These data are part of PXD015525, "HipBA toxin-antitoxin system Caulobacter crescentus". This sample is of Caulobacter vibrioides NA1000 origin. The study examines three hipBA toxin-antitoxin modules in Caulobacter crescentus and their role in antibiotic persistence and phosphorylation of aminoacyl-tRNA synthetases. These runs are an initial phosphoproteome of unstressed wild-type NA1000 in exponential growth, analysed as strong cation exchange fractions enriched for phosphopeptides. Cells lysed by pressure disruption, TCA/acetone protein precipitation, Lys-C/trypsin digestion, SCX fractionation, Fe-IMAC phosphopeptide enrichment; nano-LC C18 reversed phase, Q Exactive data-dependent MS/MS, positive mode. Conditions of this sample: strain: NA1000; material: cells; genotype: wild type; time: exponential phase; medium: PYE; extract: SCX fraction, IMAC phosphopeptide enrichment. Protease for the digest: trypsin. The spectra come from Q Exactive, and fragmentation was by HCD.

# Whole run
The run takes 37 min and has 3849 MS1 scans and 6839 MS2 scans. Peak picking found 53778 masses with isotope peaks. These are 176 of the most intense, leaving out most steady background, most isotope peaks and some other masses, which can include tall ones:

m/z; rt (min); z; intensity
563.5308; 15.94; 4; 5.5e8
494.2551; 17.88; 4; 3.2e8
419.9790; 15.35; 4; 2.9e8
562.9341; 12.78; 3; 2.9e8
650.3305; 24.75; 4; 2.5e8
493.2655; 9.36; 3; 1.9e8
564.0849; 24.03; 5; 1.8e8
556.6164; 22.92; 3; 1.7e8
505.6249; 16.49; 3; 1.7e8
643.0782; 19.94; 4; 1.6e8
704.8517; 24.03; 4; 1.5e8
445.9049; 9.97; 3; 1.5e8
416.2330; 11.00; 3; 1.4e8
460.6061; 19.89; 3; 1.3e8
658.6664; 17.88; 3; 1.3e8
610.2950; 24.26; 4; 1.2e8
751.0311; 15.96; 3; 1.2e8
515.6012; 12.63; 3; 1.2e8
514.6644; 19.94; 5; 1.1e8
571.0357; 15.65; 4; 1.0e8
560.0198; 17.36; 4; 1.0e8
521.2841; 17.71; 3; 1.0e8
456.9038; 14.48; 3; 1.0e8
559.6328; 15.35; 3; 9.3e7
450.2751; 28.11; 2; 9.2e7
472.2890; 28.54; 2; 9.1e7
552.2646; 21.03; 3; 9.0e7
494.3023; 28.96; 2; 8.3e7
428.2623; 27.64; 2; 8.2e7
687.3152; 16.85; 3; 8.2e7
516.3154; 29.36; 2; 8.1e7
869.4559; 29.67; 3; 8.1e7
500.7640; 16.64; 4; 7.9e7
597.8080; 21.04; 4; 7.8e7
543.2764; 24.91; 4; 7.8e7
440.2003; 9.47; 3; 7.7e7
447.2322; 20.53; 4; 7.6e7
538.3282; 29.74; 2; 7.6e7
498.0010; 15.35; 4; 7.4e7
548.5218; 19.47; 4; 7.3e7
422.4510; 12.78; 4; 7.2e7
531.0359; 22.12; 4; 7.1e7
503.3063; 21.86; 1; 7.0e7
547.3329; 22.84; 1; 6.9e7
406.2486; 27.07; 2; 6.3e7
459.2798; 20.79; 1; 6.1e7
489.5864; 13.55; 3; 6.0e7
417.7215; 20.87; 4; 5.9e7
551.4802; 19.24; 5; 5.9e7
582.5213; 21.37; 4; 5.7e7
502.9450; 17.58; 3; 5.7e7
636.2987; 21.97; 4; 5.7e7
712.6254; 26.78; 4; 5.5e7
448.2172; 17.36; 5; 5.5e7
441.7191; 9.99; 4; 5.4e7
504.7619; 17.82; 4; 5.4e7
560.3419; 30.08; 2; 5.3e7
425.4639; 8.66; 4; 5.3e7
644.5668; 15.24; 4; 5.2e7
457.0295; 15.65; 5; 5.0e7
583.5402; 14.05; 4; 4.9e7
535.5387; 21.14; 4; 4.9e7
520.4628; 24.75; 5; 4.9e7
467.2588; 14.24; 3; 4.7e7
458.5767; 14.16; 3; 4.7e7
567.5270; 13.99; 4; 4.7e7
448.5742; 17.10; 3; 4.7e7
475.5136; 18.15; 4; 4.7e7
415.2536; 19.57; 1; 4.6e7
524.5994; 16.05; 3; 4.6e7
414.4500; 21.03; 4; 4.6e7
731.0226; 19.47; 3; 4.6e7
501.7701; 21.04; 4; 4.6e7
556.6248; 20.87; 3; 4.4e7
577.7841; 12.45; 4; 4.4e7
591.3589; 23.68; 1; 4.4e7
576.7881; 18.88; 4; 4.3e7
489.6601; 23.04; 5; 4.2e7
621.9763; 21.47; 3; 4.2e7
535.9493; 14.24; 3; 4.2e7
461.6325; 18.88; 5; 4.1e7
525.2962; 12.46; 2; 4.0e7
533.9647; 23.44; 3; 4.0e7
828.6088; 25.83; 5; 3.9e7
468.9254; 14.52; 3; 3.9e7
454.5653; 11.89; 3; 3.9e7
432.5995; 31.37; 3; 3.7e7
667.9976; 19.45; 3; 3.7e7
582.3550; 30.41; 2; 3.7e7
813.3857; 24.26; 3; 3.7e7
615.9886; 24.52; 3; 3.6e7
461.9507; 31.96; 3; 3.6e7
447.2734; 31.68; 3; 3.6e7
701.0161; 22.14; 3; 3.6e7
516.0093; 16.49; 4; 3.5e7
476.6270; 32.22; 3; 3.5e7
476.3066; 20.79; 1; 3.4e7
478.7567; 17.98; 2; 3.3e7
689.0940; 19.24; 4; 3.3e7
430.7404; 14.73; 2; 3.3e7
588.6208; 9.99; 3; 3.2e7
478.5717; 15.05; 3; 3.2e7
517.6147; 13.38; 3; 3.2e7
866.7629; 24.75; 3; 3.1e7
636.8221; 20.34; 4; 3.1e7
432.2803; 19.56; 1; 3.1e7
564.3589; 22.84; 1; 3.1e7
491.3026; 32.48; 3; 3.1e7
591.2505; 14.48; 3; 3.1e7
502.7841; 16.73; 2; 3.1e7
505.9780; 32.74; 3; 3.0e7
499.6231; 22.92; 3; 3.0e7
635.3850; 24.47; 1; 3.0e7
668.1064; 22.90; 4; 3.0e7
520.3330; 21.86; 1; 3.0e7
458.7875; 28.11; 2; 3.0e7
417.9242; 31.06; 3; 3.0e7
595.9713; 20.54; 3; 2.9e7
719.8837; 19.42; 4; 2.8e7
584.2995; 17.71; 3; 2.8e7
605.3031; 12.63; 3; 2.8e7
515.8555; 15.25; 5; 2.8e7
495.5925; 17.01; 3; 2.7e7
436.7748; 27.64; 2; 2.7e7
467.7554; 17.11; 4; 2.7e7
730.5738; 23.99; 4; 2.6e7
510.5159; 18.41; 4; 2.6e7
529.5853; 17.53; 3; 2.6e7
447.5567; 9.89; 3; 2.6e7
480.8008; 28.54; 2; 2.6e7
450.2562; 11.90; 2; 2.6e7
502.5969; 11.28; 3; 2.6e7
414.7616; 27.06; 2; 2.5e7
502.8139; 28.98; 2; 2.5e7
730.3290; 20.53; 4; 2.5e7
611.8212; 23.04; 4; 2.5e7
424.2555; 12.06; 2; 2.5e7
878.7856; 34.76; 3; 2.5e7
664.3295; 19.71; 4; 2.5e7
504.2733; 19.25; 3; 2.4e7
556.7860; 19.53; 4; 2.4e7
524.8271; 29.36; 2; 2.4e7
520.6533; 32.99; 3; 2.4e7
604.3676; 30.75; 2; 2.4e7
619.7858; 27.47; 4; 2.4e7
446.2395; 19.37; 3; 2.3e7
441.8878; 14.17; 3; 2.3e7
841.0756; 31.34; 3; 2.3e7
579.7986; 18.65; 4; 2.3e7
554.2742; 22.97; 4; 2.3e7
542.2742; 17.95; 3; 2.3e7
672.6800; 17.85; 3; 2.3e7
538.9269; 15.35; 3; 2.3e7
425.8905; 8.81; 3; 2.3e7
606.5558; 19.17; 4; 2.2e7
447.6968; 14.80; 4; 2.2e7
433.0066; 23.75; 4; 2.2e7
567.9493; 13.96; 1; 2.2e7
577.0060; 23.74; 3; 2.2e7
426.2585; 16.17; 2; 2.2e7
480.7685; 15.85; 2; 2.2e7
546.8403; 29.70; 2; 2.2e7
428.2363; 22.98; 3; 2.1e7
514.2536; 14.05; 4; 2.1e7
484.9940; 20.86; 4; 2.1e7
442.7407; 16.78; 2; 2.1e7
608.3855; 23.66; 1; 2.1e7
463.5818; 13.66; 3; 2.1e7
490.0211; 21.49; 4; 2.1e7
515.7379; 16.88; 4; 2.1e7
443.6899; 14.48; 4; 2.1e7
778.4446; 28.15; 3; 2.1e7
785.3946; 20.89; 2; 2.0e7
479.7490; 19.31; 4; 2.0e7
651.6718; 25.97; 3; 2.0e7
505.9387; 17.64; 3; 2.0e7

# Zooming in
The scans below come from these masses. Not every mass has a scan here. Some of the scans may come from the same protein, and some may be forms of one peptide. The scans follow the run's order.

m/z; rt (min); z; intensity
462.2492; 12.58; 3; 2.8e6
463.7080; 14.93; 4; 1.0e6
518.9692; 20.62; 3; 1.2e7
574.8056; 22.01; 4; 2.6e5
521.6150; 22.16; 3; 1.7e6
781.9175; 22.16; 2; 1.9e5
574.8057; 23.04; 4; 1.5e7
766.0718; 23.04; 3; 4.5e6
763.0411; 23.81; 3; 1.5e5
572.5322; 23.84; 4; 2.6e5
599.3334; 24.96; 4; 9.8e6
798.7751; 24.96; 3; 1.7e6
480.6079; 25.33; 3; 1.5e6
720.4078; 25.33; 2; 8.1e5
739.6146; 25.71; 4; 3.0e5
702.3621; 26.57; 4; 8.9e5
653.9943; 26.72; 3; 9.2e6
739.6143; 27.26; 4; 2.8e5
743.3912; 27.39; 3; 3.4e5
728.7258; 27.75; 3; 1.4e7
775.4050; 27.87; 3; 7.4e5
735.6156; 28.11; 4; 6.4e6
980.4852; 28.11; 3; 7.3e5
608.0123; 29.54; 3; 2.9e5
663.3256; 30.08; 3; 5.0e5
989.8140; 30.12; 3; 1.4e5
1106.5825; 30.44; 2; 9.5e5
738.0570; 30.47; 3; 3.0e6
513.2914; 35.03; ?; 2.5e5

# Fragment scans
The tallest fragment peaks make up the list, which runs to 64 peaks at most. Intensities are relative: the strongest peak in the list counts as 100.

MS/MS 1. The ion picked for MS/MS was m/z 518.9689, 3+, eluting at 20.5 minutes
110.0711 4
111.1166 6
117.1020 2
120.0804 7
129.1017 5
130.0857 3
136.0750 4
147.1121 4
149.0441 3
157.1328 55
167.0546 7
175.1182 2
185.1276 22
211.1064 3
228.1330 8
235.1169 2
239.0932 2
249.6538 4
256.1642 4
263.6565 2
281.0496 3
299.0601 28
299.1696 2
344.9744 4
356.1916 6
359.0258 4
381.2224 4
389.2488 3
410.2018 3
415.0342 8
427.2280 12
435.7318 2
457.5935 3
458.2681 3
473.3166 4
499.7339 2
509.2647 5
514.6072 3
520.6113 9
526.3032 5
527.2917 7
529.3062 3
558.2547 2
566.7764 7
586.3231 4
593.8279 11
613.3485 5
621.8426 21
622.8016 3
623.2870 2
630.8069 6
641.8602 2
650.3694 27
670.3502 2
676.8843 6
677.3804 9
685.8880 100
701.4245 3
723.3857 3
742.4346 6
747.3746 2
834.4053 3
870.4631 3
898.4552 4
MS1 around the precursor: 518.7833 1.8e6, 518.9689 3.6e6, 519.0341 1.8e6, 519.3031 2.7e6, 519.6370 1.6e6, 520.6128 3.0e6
Candidates: {"ALAIERAEIDRLGK": "99%"}
From: DNA-directed RNA polymerase subunit beta (rpoB, B8GZW7)
Fragment ions: 129.1017 (y(1)-H2O), 130.0857 (y(1)-NH3), 147.1121 (y(1)), 157.1328 (a(2)), 185.1276 (b(2)), 256.1642 (b(3)), 457.5935 (y(12)³⁺), 473.3166 (y(4)), 529.3062 (y(9)²⁺), 593.8279 (y(10)²⁺), 641.8602 (y(11)-NH3²⁺), 650.3694 (y(11)²⁺), 676.8843 (y(12)-H2O²⁺), 677.3804 (y(12)-NH3²⁺), 685.8880 (y(12)²⁺), 701.4245 (y(6)), 742.4346 (y(13)²⁺)

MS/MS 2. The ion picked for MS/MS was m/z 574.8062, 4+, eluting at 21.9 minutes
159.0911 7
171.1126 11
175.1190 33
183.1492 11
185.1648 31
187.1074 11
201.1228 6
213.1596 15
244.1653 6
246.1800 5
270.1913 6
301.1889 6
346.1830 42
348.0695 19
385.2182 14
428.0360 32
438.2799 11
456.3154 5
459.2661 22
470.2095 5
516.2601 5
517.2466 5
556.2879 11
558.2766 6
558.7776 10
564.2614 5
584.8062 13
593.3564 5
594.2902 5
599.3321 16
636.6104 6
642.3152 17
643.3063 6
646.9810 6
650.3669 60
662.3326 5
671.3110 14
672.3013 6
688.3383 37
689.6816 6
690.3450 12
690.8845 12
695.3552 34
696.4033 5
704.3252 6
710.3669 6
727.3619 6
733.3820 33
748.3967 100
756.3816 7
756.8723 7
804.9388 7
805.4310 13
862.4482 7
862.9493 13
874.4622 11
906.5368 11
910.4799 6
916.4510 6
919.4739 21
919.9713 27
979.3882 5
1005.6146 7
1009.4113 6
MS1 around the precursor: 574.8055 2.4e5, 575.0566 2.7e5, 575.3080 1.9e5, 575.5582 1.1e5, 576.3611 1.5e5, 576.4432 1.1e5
Candidates: {"VLVGLRDGRGEIDDIDNLGNR": "90%"}
From: DNA-directed RNA polymerase subunit beta (rpoB, B8GZW7)
Fragment ions: 171.1126 (internal GL), 175.1190 (y(1)), 185.1648 (a(2)), 213.1596 (b(2)), 270.1913 (internal LR), 346.1830 (y(3)), 385.2182 (internal LRD), 459.2661 (y(4)), 556.2879 (y(5)-NH3), 662.3326 (y(18)³⁺), 671.3110 (y(6)-NH3), 688.3383 (y(6)), 690.8845 (b(13)²⁺), 695.3552 (y(19)³⁺), 748.3967 (b(14)²⁺), 804.9388 (b(15)²⁺), 862.4482 (b(16)²⁺), 862.9493 (b(16)²⁺ M+1), 916.4510 (y(8)), 919.4739 (b(17)²⁺), 919.9713 (b(17)²⁺ M+1)

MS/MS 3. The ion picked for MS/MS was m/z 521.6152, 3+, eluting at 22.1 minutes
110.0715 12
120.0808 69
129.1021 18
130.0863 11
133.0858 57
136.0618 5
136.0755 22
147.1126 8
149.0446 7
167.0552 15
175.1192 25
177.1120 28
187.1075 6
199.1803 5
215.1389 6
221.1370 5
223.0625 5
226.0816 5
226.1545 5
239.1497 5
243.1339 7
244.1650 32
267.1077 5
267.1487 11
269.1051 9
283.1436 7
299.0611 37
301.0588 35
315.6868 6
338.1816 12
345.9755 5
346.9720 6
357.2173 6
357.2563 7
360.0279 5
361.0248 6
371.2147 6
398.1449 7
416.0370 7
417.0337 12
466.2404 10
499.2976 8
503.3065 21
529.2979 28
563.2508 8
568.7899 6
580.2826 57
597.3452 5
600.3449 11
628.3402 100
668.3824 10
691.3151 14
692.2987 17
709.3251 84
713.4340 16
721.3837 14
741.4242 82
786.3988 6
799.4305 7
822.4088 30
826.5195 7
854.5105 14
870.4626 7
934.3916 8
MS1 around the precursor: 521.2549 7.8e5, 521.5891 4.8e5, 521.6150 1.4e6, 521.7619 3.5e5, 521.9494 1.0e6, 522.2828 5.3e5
Candidates: {"VRSVGELLENQYR": "99%"}
From: DNA-directed RNA polymerase subunit beta (rpoB, B8GZW7)
Fragment ions: 120.0808 (b(2)-NH3²⁺), 136.0755 (immonium Y), 175.1192 (y(1)), 187.1075 (internal SV), 215.1389 (internal EL-CO), 239.1497 (b(2)-NH3), 243.1339 (internal EL), 338.1816 (y(2)), 371.2147 (b(7)²⁺), 466.2404 (y(3)), 499.2976 (b(5)), 563.2508 (y(4)-NH3), 580.2826 (y(4)), 600.3449 (a(6)), 628.3402 (b(6)), 691.3151 (y(5)-H2O), 692.2987 (y(5)-NH3), 709.3251 (y(5)), 713.4340 (a(7)), 741.4242 (b(7)), 822.4088 (y(6)), 854.5105 (b(8))

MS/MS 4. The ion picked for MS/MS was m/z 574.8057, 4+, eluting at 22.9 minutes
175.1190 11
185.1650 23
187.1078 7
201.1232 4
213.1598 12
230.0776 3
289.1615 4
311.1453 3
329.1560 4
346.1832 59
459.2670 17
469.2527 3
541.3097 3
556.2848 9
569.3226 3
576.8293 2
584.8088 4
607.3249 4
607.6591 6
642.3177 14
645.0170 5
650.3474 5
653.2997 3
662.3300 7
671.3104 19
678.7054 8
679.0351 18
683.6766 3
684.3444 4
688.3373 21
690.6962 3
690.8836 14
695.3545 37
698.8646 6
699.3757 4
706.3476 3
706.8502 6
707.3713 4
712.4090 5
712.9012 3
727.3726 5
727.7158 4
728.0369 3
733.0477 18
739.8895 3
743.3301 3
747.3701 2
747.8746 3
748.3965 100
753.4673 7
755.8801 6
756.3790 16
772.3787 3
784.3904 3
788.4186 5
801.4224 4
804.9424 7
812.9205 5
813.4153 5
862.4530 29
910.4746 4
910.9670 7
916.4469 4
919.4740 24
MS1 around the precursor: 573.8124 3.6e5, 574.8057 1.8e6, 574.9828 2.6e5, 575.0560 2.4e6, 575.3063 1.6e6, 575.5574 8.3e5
Same precursor as scan 2. The peaks in common include scan 2's b(17)²⁺, y(1), y(3), y(4), y(6), y(8), y(18)³⁺ and y(19)³⁺.
Candidates: {"VLVGLRDGRGEIDDIDNLGNR": "99%"}
From: DNA-directed RNA polymerase subunit beta (rpoB, B8GZW7)
Fragment ions: 175.1190 (y(1)), 185.1650 (a(2)), 213.1598 (b(2)), 230.0776 (internal DN), 289.1615 (y(2)), 329.1560 (y(3)-NH3), 346.1832 (y(3)), 459.2670 (y(4)), 556.2848 (y(5)-NH3), 576.8293 (b(11)²⁺), 662.3300 (y(18)³⁺), 671.3104 (y(6)-NH3), 688.3373 (y(6)), 690.8836 (b(13)²⁺), 695.3545 (y(19)³⁺), 733.0477 (y(20)³⁺), 739.8895 (b(14)-NH3²⁺), 748.3965 (b(14)²⁺), 753.4673 (b(7)), 772.3787 (y(14)²⁺), 784.3904 (y(7)-NH3), 801.4224 (y(7)), 804.9424 (b(15)²⁺), 862.4530 (b(16)²⁺), 910.4746 (b(17)-H2O²⁺), 910.9670 (b(17)-NH3²⁺), 916.4469 (y(8)), 919.4740 (b(17)²⁺)

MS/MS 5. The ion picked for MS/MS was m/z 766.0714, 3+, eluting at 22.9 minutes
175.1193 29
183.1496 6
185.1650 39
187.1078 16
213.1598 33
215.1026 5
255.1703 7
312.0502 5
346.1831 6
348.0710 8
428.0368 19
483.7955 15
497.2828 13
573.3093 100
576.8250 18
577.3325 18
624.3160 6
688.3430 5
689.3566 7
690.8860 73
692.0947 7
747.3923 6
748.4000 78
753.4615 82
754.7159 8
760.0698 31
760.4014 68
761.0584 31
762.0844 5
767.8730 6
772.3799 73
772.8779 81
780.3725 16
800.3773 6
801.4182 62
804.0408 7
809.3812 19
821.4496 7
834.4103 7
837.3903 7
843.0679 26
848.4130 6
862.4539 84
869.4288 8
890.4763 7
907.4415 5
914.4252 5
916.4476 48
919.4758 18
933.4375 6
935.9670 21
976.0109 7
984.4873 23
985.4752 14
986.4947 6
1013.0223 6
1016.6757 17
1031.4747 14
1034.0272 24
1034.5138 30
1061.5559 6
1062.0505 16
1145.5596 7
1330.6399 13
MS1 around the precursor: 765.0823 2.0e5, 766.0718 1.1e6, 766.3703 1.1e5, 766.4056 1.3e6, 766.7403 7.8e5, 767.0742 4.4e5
Same neutral mass as scan 4, in a different charge state and at about the same time. Shared peaks include scan 4's b(16)²⁺, b(17)²⁺, y(1), y(3), y(6), y(7), y(8) and y(14)²⁺.
Candidates: {"VLVGLRDGRGEIDDIDNLGNR": "99%"}
From: DNA-directed RNA polymerase subunit beta (rpoB, B8GZW7)
Fragment ions: 175.1193 (y(1)), 185.1650 (a(2)), 213.1598 (b(2)), 346.1831 (y(3)), 483.7955 (b(9)²⁺), 573.3093 (y(5)), 576.8250 (b(11)²⁺), 688.3430 (y(6)), 690.8860 (b(13)²⁺), 748.4000 (b(14)²⁺), 753.4615 (b(7)), 760.0698 (precursor-H2O³⁺), 760.4014 (precursor-NH3³⁺), 772.3799 (y(14)²⁺), 772.8779 (y(14)²⁺ M+1), 801.4182 (y(7)), 862.4539 (b(16)²⁺), 916.4476 (y(8)), 919.4758 (b(17)²⁺), 976.0109 (b(18)²⁺), 984.4873 (y(18)-NH3²⁺), 1031.4747 (y(9)), 1034.0272 (y(19)-NH3²⁺), 1061.5559 (b(20)²⁺), 1330.6399 (y(12))

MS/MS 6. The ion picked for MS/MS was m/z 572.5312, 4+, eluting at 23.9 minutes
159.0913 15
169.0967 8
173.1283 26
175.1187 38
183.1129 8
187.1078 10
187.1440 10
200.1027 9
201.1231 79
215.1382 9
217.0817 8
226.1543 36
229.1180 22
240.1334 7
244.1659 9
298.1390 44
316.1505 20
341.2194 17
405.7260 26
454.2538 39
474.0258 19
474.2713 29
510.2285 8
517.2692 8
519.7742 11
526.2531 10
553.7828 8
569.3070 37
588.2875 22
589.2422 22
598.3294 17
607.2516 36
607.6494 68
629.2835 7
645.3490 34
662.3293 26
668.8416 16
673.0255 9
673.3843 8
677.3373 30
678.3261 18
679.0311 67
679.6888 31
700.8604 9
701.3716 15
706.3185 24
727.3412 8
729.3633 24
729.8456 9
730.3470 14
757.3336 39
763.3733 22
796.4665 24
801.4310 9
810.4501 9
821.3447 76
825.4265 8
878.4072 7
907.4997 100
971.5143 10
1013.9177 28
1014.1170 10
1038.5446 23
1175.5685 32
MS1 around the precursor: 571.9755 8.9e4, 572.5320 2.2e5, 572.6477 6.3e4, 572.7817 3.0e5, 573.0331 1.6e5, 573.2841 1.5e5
Candidates: {"ERM(+15.99)SSVDIDTVMPHDLINAK": "90%"}
From: DNA-directed RNA polymerase subunit beta (rpoB, B8GZW7)
Fragment ions: 201.1231 (y(2)-NH3), 298.1390 (internal DTV-H2O), 316.1505 (internal DTV), 341.2194 (internal LIN), 405.7260 (y(7)²⁺), 454.2538 (y(8)²⁺), 519.7742 (y(9)²⁺), 569.3070 (y(10)²⁺), 589.2422 (b(5)-H2O), 607.2516 (b(5)), 673.3843 (y(6)), 677.3373 (y(12)²⁺), 678.3261 (a(6)), 706.3185 (b(6)), 810.4501 (y(7)), 821.3447 (b(7)), 907.4997 (y(8)), 1038.5446 (y(9))

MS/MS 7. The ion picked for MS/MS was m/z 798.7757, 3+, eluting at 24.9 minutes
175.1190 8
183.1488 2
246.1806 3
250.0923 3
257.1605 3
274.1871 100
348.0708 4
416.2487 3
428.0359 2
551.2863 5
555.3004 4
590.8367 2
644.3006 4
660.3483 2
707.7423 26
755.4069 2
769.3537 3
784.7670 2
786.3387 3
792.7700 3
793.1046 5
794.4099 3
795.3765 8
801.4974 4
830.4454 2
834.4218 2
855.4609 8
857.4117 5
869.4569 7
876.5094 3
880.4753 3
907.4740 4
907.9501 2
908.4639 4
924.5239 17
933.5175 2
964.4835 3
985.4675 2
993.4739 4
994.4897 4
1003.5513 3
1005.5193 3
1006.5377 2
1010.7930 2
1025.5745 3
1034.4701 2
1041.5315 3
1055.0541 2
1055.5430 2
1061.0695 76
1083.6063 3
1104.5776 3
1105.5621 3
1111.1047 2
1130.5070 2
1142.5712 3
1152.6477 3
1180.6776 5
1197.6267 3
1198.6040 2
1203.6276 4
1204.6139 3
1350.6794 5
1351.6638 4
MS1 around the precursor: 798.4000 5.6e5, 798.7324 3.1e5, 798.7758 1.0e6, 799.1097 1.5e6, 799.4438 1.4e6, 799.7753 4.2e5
Candidates: {"ASDVRDTSLRLPPGVAGTIVDVR": "90%"}
From: DNA-directed RNA polymerase subunit beta (rpoB, B8GZW7)
Fragment ions: 175.1190 (y(1)), 257.1605 (y(2)-NH3), 274.1871 (y(2)), 551.2863 (b(10)²⁺), 590.8367 (y(12)²⁺), 644.3006 (b(6)), 707.7423 (y(20)³⁺), 792.7700 (precursor-H2O³⁺), 793.1046 (precursor-NH3³⁺), 924.5239 (y(18)-H2O²⁺), 933.5175 (y(18)²⁺), 1003.5513 (b(20)²⁺), 1061.0695 (b(21)²⁺), 1083.6063 (y(11)), 1180.6776 (y(12)), 1197.6267 (b(11)-NH3)

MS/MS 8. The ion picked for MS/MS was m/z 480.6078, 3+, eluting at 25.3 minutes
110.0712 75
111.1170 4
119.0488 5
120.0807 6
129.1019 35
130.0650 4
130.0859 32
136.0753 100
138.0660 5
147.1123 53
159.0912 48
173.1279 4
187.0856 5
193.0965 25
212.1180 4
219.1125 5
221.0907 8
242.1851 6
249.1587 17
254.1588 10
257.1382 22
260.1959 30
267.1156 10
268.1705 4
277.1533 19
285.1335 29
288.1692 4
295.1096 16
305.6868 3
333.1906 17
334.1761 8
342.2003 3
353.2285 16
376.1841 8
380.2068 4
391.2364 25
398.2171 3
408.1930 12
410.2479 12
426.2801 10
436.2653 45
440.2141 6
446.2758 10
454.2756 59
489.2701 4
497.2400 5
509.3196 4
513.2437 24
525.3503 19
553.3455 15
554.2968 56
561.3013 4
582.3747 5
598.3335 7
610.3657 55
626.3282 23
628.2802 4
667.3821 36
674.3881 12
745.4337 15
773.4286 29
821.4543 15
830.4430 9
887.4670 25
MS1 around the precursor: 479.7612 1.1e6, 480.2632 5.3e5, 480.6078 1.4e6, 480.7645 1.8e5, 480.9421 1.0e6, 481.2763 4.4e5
Candidates: {"RPVTVGYIYMLK": "99%"}
From: DNA-directed RNA polymerase subunit beta (rpoB, B8GZW7)
Fragment ions: 129.1019 (y(1)-H2O), 130.0859 (y(1)-NH3), 136.0753 (immonium Y), 147.1123 (y(1)), 193.0965 (internal GY-CO), 221.0907 (internal GY), 242.1851 (y(2)-H2O), 249.1587 (internal YI-CO), 254.1588 (b(2)), 260.1959 (y(2)), 267.1156 (internal YM-CO), 268.1705 (b(5)-H2O²⁺), 277.1533 (internal YI), 295.1096 (internal YM), 305.6868 (b(6)²⁺), 334.1761 (internal GYI), 353.2285 (b(3)), 391.2364 (y(3)), 408.1930 (internal IYM), 426.2801 (a(4)), 436.2653 (b(4)-H2O), 440.2141 (internal YIY), 454.2756 (b(4)), 497.2400 (internal GYIY), 525.3503 (a(5)), 553.3455 (b(5)), 554.2968 (y(4)), 582.3747 (a(6)), 610.3657 (b(6)), 667.3821 (y(5)), 745.4337 (a(7)), 773.4286 (b(7)), 830.4430 (y(6)), 887.4670 (y(7))
Another precursor seems to contribute: HFIDLWK/2 at m/z 479.76, with 285.1335 (b(2)), 333.1906 (y(2)), 398.2171 (b(3)), 446.2758 (y(3)), 513.2437 (b(4)), 561.3013 (y(4)), 626.3282 (b(5)), 674.3881 (y(5)), 821.4543 (y(6))

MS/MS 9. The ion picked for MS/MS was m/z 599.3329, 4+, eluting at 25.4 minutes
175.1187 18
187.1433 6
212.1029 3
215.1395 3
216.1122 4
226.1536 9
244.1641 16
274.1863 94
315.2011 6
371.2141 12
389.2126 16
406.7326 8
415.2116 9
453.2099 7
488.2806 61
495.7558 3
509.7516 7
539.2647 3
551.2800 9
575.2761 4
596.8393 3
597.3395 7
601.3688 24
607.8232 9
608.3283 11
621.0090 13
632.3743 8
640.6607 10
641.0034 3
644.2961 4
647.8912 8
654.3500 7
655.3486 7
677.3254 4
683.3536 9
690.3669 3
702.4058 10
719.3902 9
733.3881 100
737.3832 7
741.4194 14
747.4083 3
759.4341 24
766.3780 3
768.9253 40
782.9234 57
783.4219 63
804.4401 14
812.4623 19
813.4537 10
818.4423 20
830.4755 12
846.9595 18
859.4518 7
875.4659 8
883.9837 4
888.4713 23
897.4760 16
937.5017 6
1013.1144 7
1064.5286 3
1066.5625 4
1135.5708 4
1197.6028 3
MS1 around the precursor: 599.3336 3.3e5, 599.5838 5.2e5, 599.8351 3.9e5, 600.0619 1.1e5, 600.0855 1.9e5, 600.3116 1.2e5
The same neutral mass as scan 7, at another charge. The peaks in common include scan 7's b(6), b(10)²⁺, y(1) and y(2).
Candidates: {"ASDVRDTSLRLPPGVAGTIVDVR": "99%"}
From: DNA-directed RNA polymerase subunit beta (rpoB, B8GZW7)
Fragment ions: 175.1187 (y(1)), 187.1433 (internal TI-CO), 215.1395 (internal TI), 274.1863 (y(2)), 371.2141 (y(7)-H2O²⁺), 389.2126 (y(3)), 406.7326 (y(8)-H2O²⁺), 488.2806 (y(4)), 551.2800 (b(10)²⁺), 601.3688 (y(5)), 607.8232 (b(11)²⁺), 608.3283 (b(11)²⁺ M+1), 644.2961 (b(6)), 702.4058 (y(6)), 733.3881 (b(14)²⁺), 741.4194 (y(7)-H2O), 759.4341 (y(7)), 782.9234 (b(15)²⁺), 783.4219 (b(15)²⁺ M+1), 812.4623 (y(8)-H2O), 818.4423 (b(16)²⁺), 830.4755 (y(8)), 846.9595 (b(17)²⁺), 888.4713 (b(18)-H2O²⁺), 897.4760 (b(18)²⁺)

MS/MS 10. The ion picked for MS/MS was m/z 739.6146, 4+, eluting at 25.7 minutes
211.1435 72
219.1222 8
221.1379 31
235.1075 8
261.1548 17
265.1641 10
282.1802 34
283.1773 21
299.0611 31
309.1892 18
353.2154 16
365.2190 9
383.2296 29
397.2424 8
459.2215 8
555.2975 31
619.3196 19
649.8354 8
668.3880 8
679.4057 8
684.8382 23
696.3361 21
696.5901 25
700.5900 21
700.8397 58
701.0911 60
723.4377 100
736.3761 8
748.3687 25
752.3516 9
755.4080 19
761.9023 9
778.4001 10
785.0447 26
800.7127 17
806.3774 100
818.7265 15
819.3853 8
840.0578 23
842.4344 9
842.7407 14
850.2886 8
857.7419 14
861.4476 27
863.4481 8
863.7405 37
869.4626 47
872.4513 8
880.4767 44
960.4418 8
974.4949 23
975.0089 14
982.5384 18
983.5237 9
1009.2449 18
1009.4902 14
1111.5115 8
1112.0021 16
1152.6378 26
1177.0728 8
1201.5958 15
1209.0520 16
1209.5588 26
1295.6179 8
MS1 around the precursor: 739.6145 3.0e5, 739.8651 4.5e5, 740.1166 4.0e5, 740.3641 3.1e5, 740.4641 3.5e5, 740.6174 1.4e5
Candidates: {"GVPIATPVFDGARM(+15.99)DDIEGHLEMAGVNK": "90%"}
From: DNA-directed RNA polymerase subunit beta (rpoB, B8GZW7)
Fragment ions: 261.1548 (y(2)), 619.3196 (y(6)), 700.5900 (y(26)⁴⁺), 700.8397 (y(26)⁴⁺ M+1), 701.0911 (y(26)⁴⁺ M+2), 748.3687 (y(7)), 806.3774 (y(22)³⁺), 840.0578 (y(23)³⁺), 861.4476 (y(8)), 863.7405 (y(24)³⁺), 1209.0520 (y(22)²⁺), 1209.5588 (y(22)²⁺ M+1)

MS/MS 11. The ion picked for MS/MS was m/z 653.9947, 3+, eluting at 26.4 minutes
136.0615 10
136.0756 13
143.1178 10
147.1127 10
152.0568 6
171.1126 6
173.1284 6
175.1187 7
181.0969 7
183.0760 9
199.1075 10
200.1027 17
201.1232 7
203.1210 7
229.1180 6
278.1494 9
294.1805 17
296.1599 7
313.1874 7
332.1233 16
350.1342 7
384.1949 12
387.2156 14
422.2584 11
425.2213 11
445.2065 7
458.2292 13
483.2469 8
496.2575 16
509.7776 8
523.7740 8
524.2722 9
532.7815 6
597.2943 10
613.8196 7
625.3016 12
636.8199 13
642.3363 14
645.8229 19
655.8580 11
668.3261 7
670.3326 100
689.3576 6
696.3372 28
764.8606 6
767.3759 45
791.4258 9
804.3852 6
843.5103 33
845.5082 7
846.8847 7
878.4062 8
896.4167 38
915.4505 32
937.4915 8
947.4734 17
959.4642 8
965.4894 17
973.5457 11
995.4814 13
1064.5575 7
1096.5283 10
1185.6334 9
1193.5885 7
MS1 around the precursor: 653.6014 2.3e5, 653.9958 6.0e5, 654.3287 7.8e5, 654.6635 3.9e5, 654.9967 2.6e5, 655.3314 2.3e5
Candidates: {"VMRPGEPPTVEAAEAMFK": "99%"}
From: DNA-directed RNA polymerase subunit beta (rpoB, B8GZW7)
Fragment ions: 147.1127 (y(1)), 171.1126 (internal PT-CO), 173.1284 (internal TV-CO), 181.0969 (internal PT-H2O), 199.1075 (internal PT), 201.1232 (internal TV), 203.1210 (a(2)), 229.1180 (internal VE), 278.1494 (internal PPT-H2O), 294.1805 (y(2)), 296.1599 (internal PPT), 384.1949 (b(7)²⁺), 387.2156 (b(3)), 425.2213 (y(3)), 483.2469 (b(9)²⁺), 496.2575 (y(4)), 523.7740 (b(10)-H2O²⁺), 524.2722 (internal PPTVE), 532.7815 (b(10)²⁺), 597.2943 (b(11)²⁺), 625.3016 (y(5)), 636.8199 (y(12)-H2O²⁺), 642.3363 (a(6)), 645.8229 (y(12)²⁺), 670.3326 (b(6)), 696.3372 (y(6)), 767.3759 (b(7)), 878.4062 (y(8)-H2O), 896.4167 (y(8)), 937.4915 (a(9)), 947.4734 (b(9)-H2O), 965.4894 (b(9)), 995.4814 (y(9)), 1064.5575 (b(10)), 1096.5283 (y(10)), 1193.5885 (b(11))

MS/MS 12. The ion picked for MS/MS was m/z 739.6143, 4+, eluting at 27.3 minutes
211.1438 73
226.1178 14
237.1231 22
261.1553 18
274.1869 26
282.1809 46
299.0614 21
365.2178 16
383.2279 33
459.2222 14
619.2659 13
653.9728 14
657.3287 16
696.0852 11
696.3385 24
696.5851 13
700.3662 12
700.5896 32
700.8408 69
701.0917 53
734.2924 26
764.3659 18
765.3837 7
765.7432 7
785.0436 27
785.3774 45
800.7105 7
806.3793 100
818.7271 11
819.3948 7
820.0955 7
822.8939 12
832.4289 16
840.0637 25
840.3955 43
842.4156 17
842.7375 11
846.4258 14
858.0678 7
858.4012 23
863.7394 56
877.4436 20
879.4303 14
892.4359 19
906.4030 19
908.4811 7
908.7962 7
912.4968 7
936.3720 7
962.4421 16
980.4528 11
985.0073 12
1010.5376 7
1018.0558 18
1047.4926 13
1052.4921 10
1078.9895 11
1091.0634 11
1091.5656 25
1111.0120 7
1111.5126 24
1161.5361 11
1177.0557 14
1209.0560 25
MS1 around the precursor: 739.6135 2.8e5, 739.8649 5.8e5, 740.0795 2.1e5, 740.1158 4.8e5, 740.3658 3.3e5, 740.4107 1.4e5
The same precursor as scan 10, but 2 min later. A modification may sit on another residue here, which would move the fragments between the two sites. Recurring here: that scan's y(2), y(22)²⁺, y(22)³⁺, y(23)³⁺, y(24)³⁺ and y(26)⁴⁺.
Candidates: {"GVPIATPVFDGARMDDIEGHLEM(+15.99)AGVNK": "90%"}
From: DNA-directed RNA polymerase subunit beta (rpoB, B8GZW7)
Fragment ions: 261.1553 (y(2)), 282.1809 (internal PIA), 383.2279 (internal PIAT), 459.2222 (internal PVFD), 657.3287 (y(12)²⁺), 700.3662 (y(7)-CH4SO), 700.5896 (y(26)⁴⁺), 700.8408 (y(26)⁴⁺ M+1), 701.0917 (y(26)⁴⁺ M+2), 764.3659 (y(7)), 806.3793 (y(22)³⁺), 840.0637 (y(23)³⁺), 840.3955 (y(23)³⁺ M+1), 863.7394 (y(24)³⁺), 877.4436 (y(8)), 1111.0120 (y(20)²⁺), 1209.0560 (y(22)²⁺)

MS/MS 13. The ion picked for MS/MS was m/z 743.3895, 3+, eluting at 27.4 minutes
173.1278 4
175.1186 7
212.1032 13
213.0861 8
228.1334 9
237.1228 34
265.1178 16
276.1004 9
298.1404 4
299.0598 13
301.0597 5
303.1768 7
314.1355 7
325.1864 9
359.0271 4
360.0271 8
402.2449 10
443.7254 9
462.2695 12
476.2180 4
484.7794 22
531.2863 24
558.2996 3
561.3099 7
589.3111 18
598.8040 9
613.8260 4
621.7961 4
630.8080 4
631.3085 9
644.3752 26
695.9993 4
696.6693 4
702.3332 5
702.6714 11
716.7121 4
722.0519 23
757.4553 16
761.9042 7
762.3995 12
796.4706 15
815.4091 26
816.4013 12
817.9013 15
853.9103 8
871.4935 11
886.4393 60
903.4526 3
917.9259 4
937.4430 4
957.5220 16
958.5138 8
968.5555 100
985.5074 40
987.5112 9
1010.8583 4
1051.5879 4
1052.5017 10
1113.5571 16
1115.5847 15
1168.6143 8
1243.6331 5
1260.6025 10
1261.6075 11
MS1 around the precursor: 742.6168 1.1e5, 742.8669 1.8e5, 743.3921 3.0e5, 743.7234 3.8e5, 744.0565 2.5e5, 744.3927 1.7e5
Candidates: {"(+27.99)-SFGRIPEAVQM(+15.99)PNLIEVQR": "80%", "something else": "20%"}
From: DNA-directed RNA polymerase subunit beta (rpoB, B8GZW7), if the peptide is right
Fragment ions: 175.1186 (y(1)), 212.1032 (internal PN), 228.1334 (internal VQ), 276.1004 (internal QM(+15.99)), 298.1404 (internal PEA), 303.1768 (y(2)), 325.1864 (internal PNL), 402.2449 (y(3)), 443.7254 (b(8)²⁺), 476.2180 (b(4)), 484.7794 (y(8)²⁺), 531.2863 (y(4)), 558.2996 (y(9)²⁺), 561.3099 (a(5)), 589.3111 (b(5)), 621.7961 (b(11)-H2O²⁺), 630.8080 (b(11)²⁺), 644.3752 (y(5)), 722.0519 (precursor-CH4SO³⁺), 757.4553 (y(6)), 815.4091 (b(7)), 871.4935 (y(7)), 886.4393 (b(8)), 968.5555 (y(8)), 985.5074 (b(9)), 1051.5879 (y(9)-CH4SO), 1113.5571 (b(10)), 1115.5847 (y(9)), 1243.6331 (y(10)), 1260.6025 (b(11)), 1261.6075 (b(11) M+1)

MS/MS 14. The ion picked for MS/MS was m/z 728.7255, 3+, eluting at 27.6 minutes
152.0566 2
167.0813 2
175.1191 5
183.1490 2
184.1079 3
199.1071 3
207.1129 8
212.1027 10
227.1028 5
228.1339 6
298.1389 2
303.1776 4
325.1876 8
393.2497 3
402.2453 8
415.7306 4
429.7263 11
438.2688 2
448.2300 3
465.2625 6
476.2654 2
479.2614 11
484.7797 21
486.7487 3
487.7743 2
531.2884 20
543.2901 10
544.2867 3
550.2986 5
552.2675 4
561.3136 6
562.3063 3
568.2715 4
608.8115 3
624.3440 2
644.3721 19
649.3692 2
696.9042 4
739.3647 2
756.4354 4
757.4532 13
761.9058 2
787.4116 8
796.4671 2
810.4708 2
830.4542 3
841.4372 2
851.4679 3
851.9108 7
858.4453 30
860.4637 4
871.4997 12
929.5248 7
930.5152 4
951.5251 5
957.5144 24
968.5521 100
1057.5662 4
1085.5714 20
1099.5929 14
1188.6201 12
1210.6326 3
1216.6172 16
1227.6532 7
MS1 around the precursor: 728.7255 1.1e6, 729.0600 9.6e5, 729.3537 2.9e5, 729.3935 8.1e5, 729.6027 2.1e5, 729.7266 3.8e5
Candidates: {"SFGRIPEAVQMPNLIEVQR": "99%"}
From: DNA-directed RNA polymerase subunit beta (rpoB, B8GZW7)
Fragment ions: 175.1191 (y(1)), 184.1079 (internal PN-CO), 199.1071 (internal PE-CO), 207.1129 (a(2)), 212.1027 (internal PN), 227.1028 (internal PE), 228.1339 (internal VQ), 298.1389 (internal PEA), 303.1776 (y(2)), 325.1876 (internal PNL), 402.2453 (y(3)), 429.7263 (b(8)²⁺), 438.2688 (internal PNLI), 448.2300 (b(4)), 476.2654 (y(8)-NH3²⁺), 479.2614 (b(9)²⁺), 484.7797 (y(8)²⁺), 531.2884 (y(4)), 543.2901 (b(10)²⁺), 544.2867 (b(5)-NH3), 550.2986 (y(9)²⁺), 561.3136 (b(5)), 608.8115 (b(11)²⁺), 644.3721 (y(5)), 757.4532 (y(6)), 787.4116 (b(7)), 830.4542 (a(8)), 858.4453 (b(8)), 860.4637 (y(15)-NH3²⁺), 871.4997 (y(7)), 929.5248 (a(9)), 951.5251 (y(8)-NH3), 957.5144 (b(9)), 968.5521 (y(8)), 1085.5714 (b(10)), 1099.5929 (y(9)), 1188.6201 (a(11)), 1210.6326 (y(10)-NH3), 1216.6172 (b(11)), 1227.6532 (y(10))

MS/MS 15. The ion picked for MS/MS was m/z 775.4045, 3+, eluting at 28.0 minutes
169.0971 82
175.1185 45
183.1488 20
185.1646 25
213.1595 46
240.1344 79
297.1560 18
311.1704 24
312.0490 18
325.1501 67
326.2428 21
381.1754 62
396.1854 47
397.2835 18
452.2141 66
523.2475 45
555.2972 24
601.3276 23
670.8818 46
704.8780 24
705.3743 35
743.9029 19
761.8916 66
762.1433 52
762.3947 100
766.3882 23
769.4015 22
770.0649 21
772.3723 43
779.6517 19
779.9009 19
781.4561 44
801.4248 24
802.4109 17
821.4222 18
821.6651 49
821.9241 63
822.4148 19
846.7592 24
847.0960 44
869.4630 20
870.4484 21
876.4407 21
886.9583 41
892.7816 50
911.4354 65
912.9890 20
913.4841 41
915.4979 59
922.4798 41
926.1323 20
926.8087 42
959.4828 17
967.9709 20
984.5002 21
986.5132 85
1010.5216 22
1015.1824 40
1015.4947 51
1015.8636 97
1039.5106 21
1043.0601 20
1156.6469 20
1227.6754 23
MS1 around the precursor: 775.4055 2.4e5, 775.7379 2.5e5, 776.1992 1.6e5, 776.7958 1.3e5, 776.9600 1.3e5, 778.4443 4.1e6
Candidates: not identified

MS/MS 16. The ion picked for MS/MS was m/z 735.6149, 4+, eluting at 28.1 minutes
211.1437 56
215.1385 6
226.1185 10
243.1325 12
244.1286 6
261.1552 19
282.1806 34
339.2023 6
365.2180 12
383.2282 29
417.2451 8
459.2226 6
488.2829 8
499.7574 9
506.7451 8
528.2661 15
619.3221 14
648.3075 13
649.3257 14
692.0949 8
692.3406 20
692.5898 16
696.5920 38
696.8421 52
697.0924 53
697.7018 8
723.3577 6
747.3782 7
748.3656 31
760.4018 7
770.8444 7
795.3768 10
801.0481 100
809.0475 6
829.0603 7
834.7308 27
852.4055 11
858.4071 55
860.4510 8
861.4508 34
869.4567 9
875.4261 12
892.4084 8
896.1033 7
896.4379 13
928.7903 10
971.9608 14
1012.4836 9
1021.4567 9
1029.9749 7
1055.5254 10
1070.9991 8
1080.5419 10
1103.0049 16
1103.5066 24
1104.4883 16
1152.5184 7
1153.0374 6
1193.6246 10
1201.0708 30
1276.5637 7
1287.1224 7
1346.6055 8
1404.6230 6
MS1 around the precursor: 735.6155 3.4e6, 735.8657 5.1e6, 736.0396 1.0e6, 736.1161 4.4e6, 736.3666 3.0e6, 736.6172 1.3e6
Relative to scan 12, the neutral mass is about 16.00 Da lighter. The peaks in common include scan 12's y(2). Moved by the same mass, divided by the ion's charge: scan 12's y(7) to 748.3656, y(8) to 861.4508, y(12)²⁺ to 649.3257, y(20)²⁺ to 1103.0049, y(22)²⁺ to 1201.0708.
Candidates: {"GVPIATPVFDGARMDDIEGHLEMAGVNK": "99%"}
From: DNA-directed RNA polymerase subunit beta (rpoB, B8GZW7)
Fragment ions: 211.1437 (internal PI), 215.1385 (internal IE-CO), 243.1325 (internal IE), 244.1286 (y(2)-NH3), 261.1552 (y(2)), 282.1806 (internal PIA), 383.2282 (internal PIAT), 417.2451 (y(4)), 459.2226 (internal PVFD), 488.2829 (y(5)), 499.7574 (y(9)²⁺), 528.2661 (y(10)²⁺), 619.3221 (y(6)), 648.3075 (y(18)³⁺), 649.3257 (y(12)²⁺), 696.5920 (y(26)⁴⁺), 696.8421 (y(26)⁴⁺ M+1), 697.0924 (y(26)⁴⁺ M+2), 748.3656 (y(7)), 801.0481 (y(22)³⁺), 834.7308 (y(23)³⁺), 858.4071 (y(24)³⁺), 861.4508 (y(8)), 896.1033 (y(25)³⁺), 896.4379 (y(25)³⁺ M+1), 971.9608 (y(18)²⁺), 1055.5254 (y(10)), 1103.0049 (y(20)²⁺), 1103.5066 (y(20)²⁺ M+1), 1201.0708 (y(22)²⁺), 1287.1224 (y(24)²⁺)

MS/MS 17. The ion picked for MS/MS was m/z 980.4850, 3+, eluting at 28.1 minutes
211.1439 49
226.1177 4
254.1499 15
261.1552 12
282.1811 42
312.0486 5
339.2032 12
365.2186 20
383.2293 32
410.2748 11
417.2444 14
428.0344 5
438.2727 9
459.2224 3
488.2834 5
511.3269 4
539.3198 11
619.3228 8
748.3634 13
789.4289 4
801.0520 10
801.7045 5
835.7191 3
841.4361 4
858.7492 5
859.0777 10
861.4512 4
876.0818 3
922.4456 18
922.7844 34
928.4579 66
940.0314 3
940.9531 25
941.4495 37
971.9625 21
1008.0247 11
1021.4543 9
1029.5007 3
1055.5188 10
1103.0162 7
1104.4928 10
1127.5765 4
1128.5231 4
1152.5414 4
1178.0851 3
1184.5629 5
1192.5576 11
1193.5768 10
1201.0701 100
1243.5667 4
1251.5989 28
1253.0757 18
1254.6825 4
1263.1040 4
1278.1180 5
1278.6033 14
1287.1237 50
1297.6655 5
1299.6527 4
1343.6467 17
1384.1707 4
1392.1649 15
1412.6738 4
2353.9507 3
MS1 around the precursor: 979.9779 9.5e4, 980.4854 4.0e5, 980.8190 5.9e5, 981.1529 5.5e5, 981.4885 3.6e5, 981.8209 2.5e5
The same neutral mass as scan 16, in a different charge state and at about the same time. Recurring here: scan 16's y(6), y(7), y(8), y(10), y(18)²⁺, y(20)²⁺, y(22)²⁺ and y(24)²⁺.
Candidates: {"GVPIATPVFDGARMDDIEGHLEMAGVNK": "99%"}
From: DNA-directed RNA polymerase subunit beta (rpoB, B8GZW7)
Fragment ions: 211.1439 (internal PI), 254.1499 (b(3)), 261.1552 (y(2)), 282.1811 (internal PIA), 383.2293 (internal PIAT), 410.2748 (a(5)), 417.2444 (y(4)), 438.2727 (b(5)), 459.2224 (internal PVFD), 488.2834 (y(5)), 511.3269 (a(6)), 539.3198 (b(6)), 619.3228 (y(6)), 748.3634 (y(7)), 861.4512 (y(8)), 928.4579 (y(26)³⁺), 971.9625 (y(18)²⁺), 1055.5188 (y(10)), 1103.0162 (y(20)²⁺), 1152.5414 (y(21)²⁺), 1184.5629 (y(11)), 1192.5576 (y(22)-NH3²⁺), 1201.0701 (y(22)²⁺), 1251.5989 (y(23)²⁺), 1253.0757 (b(24)-H2O²⁺), 1278.1180 (y(24)-H2O²⁺), 1278.6033 (y(24)-NH3²⁺), 1287.1237 (y(24)²⁺), 1297.6655 (y(12)), 1343.6467 (y(25)²⁺), 1392.1649 (y(26)²⁺), 1412.6738 (y(13))

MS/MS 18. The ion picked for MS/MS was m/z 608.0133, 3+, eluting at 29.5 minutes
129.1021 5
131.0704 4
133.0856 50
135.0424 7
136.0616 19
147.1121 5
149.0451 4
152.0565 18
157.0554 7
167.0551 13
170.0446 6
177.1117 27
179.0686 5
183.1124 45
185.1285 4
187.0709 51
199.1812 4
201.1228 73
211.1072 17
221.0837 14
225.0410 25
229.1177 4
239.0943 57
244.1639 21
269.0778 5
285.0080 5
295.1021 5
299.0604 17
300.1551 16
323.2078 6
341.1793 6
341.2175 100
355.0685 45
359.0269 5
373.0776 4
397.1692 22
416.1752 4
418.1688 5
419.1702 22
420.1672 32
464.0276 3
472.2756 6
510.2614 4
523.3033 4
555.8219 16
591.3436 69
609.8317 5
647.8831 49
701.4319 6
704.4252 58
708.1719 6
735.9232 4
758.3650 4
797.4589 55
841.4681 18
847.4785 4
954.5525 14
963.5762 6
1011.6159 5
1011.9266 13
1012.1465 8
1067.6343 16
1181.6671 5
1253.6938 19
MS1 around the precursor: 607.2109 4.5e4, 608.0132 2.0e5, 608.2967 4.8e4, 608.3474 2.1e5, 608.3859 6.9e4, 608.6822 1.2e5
Candidates: {"EVGELLAFLRQPQPPK": "99%"}
From: 3-polyprenyl-4-hydroxybenzoate decarboxylase (CCNA_00315, A0A0H3C3A6)
Fragment ions: 129.1021 (y(1)-H2O), 147.1121 (y(1)), 185.1285 (internal LA), 187.0709 (internal GE), 201.1228 (a(2)), 211.1072 (b(2)-H2O), 229.1177 (b(2)), 244.1639 (y(2)), 300.1551 (internal GEL), 323.2078 (y(3)-H2O), 341.2175 (y(3)), 397.1692 (b(4)-H2O), 510.2614 (b(5)-H2O), 555.8219 (y(9)²⁺), 591.3436 (y(10)²⁺), 647.8831 (y(11)²⁺), 704.4252 (y(12)²⁺), 797.4589 (y(14)²⁺), 963.5762 (y(8)), 1181.6671 (y(10))

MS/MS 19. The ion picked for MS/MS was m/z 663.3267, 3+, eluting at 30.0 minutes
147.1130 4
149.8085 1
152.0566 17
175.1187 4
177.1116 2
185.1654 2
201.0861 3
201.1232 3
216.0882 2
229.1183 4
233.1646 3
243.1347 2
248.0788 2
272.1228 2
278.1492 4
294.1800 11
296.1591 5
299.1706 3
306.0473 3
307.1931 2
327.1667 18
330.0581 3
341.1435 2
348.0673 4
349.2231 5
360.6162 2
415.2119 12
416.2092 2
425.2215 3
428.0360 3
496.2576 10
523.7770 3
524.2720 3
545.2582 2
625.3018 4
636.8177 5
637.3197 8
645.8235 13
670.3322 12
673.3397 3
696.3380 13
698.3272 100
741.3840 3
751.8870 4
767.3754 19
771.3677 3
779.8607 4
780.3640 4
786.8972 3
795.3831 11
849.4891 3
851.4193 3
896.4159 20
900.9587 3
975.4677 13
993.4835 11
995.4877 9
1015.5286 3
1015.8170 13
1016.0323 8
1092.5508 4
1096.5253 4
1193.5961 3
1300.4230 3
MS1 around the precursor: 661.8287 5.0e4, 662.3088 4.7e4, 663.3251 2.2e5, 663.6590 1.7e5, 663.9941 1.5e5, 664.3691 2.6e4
Compared with scan 11, the neutral mass is about 28.00 Da heavier. Shared peaks include scan 11's y(3), y(4), y(5), y(6), y(8), y(9), y(10) and y(12)²⁺. Moved by the same mass: scan 11's b(3) to 415.2119, b(6) to 698.3272, b(7) to 795.3831, b(9) to 993.4835, b(10) to 1092.5508.
Candidates: {"(+27.99)-VMRPGEPPTVEAAEAMFK": "85%", "something else": "15%"}
From: DNA-directed RNA polymerase subunit beta (rpoB, B8GZW7)
Fragment ions: 147.1130 (y(1)), 201.0861 (internal EA), 201.1232 (internal TV), 229.1183 (internal VE), 272.1228 (internal EAA), 278.1492 (internal PPT-H2O), 294.1800 (y(2)), 296.1591 (internal PPT), 415.2119 (b(3)), 425.2215 (y(3)), 496.2576 (y(4)), 524.2720 (internal PPTVE), 625.3018 (y(5)), 636.8177 (y(12)-H2O²⁺), 645.8235 (y(12)²⁺), 670.3322 (a(6)), 696.3380 (y(6)), 698.3272 (b(6)), 767.3754 (y(7)), 795.3831 (b(7)), 896.4159 (y(8)), 975.4677 (b(9)-H2O), 993.4835 (b(9)), 995.4877 (y(9)), 1092.5508 (b(10)), 1096.5253 (y(10)), 1193.5961 (y(11))

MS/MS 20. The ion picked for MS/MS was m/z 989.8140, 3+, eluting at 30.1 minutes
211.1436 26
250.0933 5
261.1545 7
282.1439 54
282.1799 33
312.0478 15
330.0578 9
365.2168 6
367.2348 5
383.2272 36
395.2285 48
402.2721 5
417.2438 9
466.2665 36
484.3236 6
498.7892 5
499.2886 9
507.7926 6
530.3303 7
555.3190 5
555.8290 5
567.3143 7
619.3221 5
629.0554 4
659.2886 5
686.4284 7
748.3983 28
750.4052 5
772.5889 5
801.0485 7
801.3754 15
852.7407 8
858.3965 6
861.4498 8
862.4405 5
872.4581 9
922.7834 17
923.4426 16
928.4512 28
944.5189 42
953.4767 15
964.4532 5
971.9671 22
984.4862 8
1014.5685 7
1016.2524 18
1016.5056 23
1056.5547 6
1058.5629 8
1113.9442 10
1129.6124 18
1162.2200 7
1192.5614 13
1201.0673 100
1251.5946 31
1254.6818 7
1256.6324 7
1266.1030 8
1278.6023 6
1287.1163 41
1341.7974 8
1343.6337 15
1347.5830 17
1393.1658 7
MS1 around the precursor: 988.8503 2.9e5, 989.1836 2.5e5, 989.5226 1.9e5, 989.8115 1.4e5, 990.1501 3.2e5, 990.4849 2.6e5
Candidates: {"(+27.99)-GVPIATPVFDGARMDDIEGHLEMAGVNK": "40%", "something else": "60%"}
From: DNA-directed RNA polymerase subunit beta (rpoB, B8GZW7), if the peptide is right
Fragment ions: 211.1436 (internal PI), 261.1545 (y(2)), 282.1439 (b(3)), 282.1799 (internal PIA), 367.2348 (a(4)), 383.2272 (internal PIAT), 395.2285 (b(4)), 417.2438 (y(4)), 466.2665 (b(5)), 567.3143 (b(6)), 619.3221 (y(6)), 861.4498 (y(8)), 928.4512 (y(26)³⁺), 971.9671 (y(18)²⁺), 1192.5614 (y(22)-NH3²⁺), 1201.0673 (y(22)²⁺), 1251.5946 (y(23)²⁺), 1278.6023 (y(24)-NH3²⁺), 1287.1163 (y(24)²⁺), 1343.6337 (y(25)²⁺)

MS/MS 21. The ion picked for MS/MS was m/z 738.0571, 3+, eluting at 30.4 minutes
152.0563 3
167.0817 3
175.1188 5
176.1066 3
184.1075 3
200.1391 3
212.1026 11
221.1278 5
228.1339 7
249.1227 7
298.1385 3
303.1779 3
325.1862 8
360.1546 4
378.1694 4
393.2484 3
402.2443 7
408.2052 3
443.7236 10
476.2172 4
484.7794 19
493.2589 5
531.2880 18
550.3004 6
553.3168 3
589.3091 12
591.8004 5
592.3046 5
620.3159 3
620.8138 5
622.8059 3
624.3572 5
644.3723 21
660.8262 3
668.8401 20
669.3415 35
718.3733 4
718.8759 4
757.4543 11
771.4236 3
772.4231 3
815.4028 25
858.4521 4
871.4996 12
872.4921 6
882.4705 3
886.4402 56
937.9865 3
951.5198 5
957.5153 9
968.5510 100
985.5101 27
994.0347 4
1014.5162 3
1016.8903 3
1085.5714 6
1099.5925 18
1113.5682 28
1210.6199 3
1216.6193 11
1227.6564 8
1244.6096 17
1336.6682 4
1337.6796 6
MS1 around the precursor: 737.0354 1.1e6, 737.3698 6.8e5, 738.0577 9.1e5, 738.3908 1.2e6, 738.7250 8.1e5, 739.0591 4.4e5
Relative to scan 14, this peptide measures about 27.99 Da heavier. Shared peaks include scan 14's y(5), y(6), y(7), y(8), y(8)²⁺, y(9), y(9)²⁺ and y(10). Moved by the same mass, divided by the ion's charge: that scan's b(5) to 589.3091, b(7) to 815.4028, b(8) to 886.4402, b(8)²⁺ to 443.7236, b(9) to 985.5101.
Candidates: {"(+27.99)-SFGRIPEAVQMPNLIEVQR": "75%", "something else": "25%"}
From: DNA-directed RNA polymerase subunit beta (rpoB, B8GZW7), if the peptide is right
Fragment ions: 175.1188 (y(1)), 184.1075 (internal PN-CO), 200.1391 (internal VQ-CO), 212.1026 (internal PN), 228.1339 (internal VQ), 298.1385 (internal PEA), 303.1779 (y(2)), 325.1862 (internal PNL), 402.2443 (y(3)), 408.2052 (b(7)²⁺), 443.7236 (b(8)²⁺), 484.7794 (y(8)²⁺), 493.2589 (b(9)²⁺), 531.2880 (y(4)), 550.3004 (y(9)²⁺), 589.3091 (b(5)), 622.8059 (b(11)²⁺), 644.3723 (y(5)), 669.3415 (b(6)-NH3), 757.4543 (y(6)), 815.4028 (b(7)), 858.4521 (a(8)), 871.4996 (y(7)), 886.4402 (b(8)), 951.5198 (y(8)-NH3), 957.5153 (a(9)), 968.5510 (y(8)), 985.5101 (b(9)), 1085.5714 (a(10)), 1099.5925 (y(9)), 1113.5682 (b(10)), 1210.6199 (y(10)-NH3), 1216.6193 (a(11)), 1227.6564 (y(10)), 1244.6096 (b(11))

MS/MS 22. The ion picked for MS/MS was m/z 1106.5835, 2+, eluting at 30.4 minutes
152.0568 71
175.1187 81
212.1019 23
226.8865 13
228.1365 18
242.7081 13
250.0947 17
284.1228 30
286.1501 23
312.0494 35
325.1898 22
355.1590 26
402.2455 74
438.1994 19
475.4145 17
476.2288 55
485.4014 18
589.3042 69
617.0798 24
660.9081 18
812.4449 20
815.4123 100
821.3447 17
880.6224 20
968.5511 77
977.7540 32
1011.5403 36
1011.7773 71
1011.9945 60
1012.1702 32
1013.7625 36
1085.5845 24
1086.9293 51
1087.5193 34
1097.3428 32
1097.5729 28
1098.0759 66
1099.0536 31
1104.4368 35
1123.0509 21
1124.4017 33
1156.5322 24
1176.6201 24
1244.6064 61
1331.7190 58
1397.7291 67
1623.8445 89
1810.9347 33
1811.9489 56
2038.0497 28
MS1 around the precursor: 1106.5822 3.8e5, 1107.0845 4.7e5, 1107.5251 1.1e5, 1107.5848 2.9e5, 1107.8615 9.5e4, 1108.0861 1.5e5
Candidates: {"(+27.99)-SFGRIPEAVQMPNLIEVQR": "40%", "something else": "60%"}
From: DNA-directed RNA polymerase subunit beta (rpoB, B8GZW7), if the peptide is right
Fragment ions: 175.1187 (y(1)), 212.1019 (internal PN), 286.1501 (y(2)-NH3), 402.2455 (y(3)), 476.2288 (b(4)), 589.3042 (b(5)), 812.4449 (y(14)²⁺), 815.4123 (b(7)), 968.5511 (y(8)), 1097.5729 (precursor-H2O²⁺), 1098.0759 (precursor-NH3²⁺), 1244.6064 (b(11)), 1397.7291 (y(12)), 1623.8445 (y(14)), 1810.9347 (b(16)), 1811.9489 (b(16) M+1), 2038.0497 (b(18))

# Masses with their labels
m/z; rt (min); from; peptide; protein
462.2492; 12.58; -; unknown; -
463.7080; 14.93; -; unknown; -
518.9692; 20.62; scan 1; ALAIERAEIDRLGK; rpoB
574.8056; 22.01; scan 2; VLVGLRDGRGEIDDIDNLGNR; rpoB
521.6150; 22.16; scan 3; VRSVGELLENQYR; rpoB
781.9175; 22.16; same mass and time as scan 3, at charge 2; VRSVGELLENQYR; rpoB
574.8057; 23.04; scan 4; VLVGLRDGRGEIDDIDNLGNR; rpoB
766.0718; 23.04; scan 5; VLVGLRDGRGEIDDIDNLGNR; rpoB
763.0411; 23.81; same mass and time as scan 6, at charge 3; ERM(+15.99)SSVDIDTVMPHDLINAK; rpoB
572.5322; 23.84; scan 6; ERM(+15.99)SSVDIDTVMPHDLINAK; rpoB
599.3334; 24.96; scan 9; ASDVRDTSLRLPPGVAGTIVDVR; rpoB
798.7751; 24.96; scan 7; ASDVRDTSLRLPPGVAGTIVDVR; rpoB
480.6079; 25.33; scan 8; RPVTVGYIYMLK; rpoB
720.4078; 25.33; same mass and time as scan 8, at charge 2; RPVTVGYIYMLK; rpoB
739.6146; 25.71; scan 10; GVPIATPVFDGARM(+15.99)DDIEGHLEMAGVNK; rpoB
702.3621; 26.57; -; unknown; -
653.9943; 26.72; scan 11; VMRPGEPPTVEAAEAMFK; rpoB
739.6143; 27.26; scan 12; GVPIATPVFDGARMDDIEGHLEM(+15.99)AGVNK; rpoB
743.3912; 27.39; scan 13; (+27.99)-SFGRIPEAVQM(+15.99)PNLIEVQR (uncertain); rpoB, if the peptide is right
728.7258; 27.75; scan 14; SFGRIPEAVQMPNLIEVQR; rpoB
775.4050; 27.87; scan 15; unknown; -
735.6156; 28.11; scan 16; GVPIATPVFDGARMDDIEGHLEMAGVNK; rpoB
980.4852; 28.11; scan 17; GVPIATPVFDGARMDDIEGHLEMAGVNK; rpoB
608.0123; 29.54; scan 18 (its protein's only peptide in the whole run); EVGELLAFLRQPQPPK; 3-polyprenyl-4-hydroxybenzoate decarboxylase (A0A0H3C3A6) (rests on one peptide)
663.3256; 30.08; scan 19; (+27.99)-VMRPGEPPTVEAAEAMFK; rpoB
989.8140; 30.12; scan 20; (+27.99)-GVPIATPVFDGARMDDIEGHLEMAGVNK (only a guess); rpoB, if the peptide is right
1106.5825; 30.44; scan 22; (+27.99)-SFGRIPEAVQMPNLIEVQR (only a guess); rpoB, if the peptide is right
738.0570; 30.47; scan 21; (+27.99)-SFGRIPEAVQMPNLIEVQR (uncertain); rpoB, if the peptide is right
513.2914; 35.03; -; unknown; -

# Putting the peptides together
- Scans 1, 2, 3, 4, 5, 6, 7, 8, 9, 10, 11, 12, 14, 16, 17 and 19: 9 peptides of DNA-directed RNA polymerase subunit beta (rpoB, B8GZW7). These scans cover residues 14-32, 377-394, 439-459, 461-473, 485-504, 916-938, 951-964, 1193-1220 and 1237-1248 of its 1356 residues. Scans 13, 20, 21 and 22 may belong here too.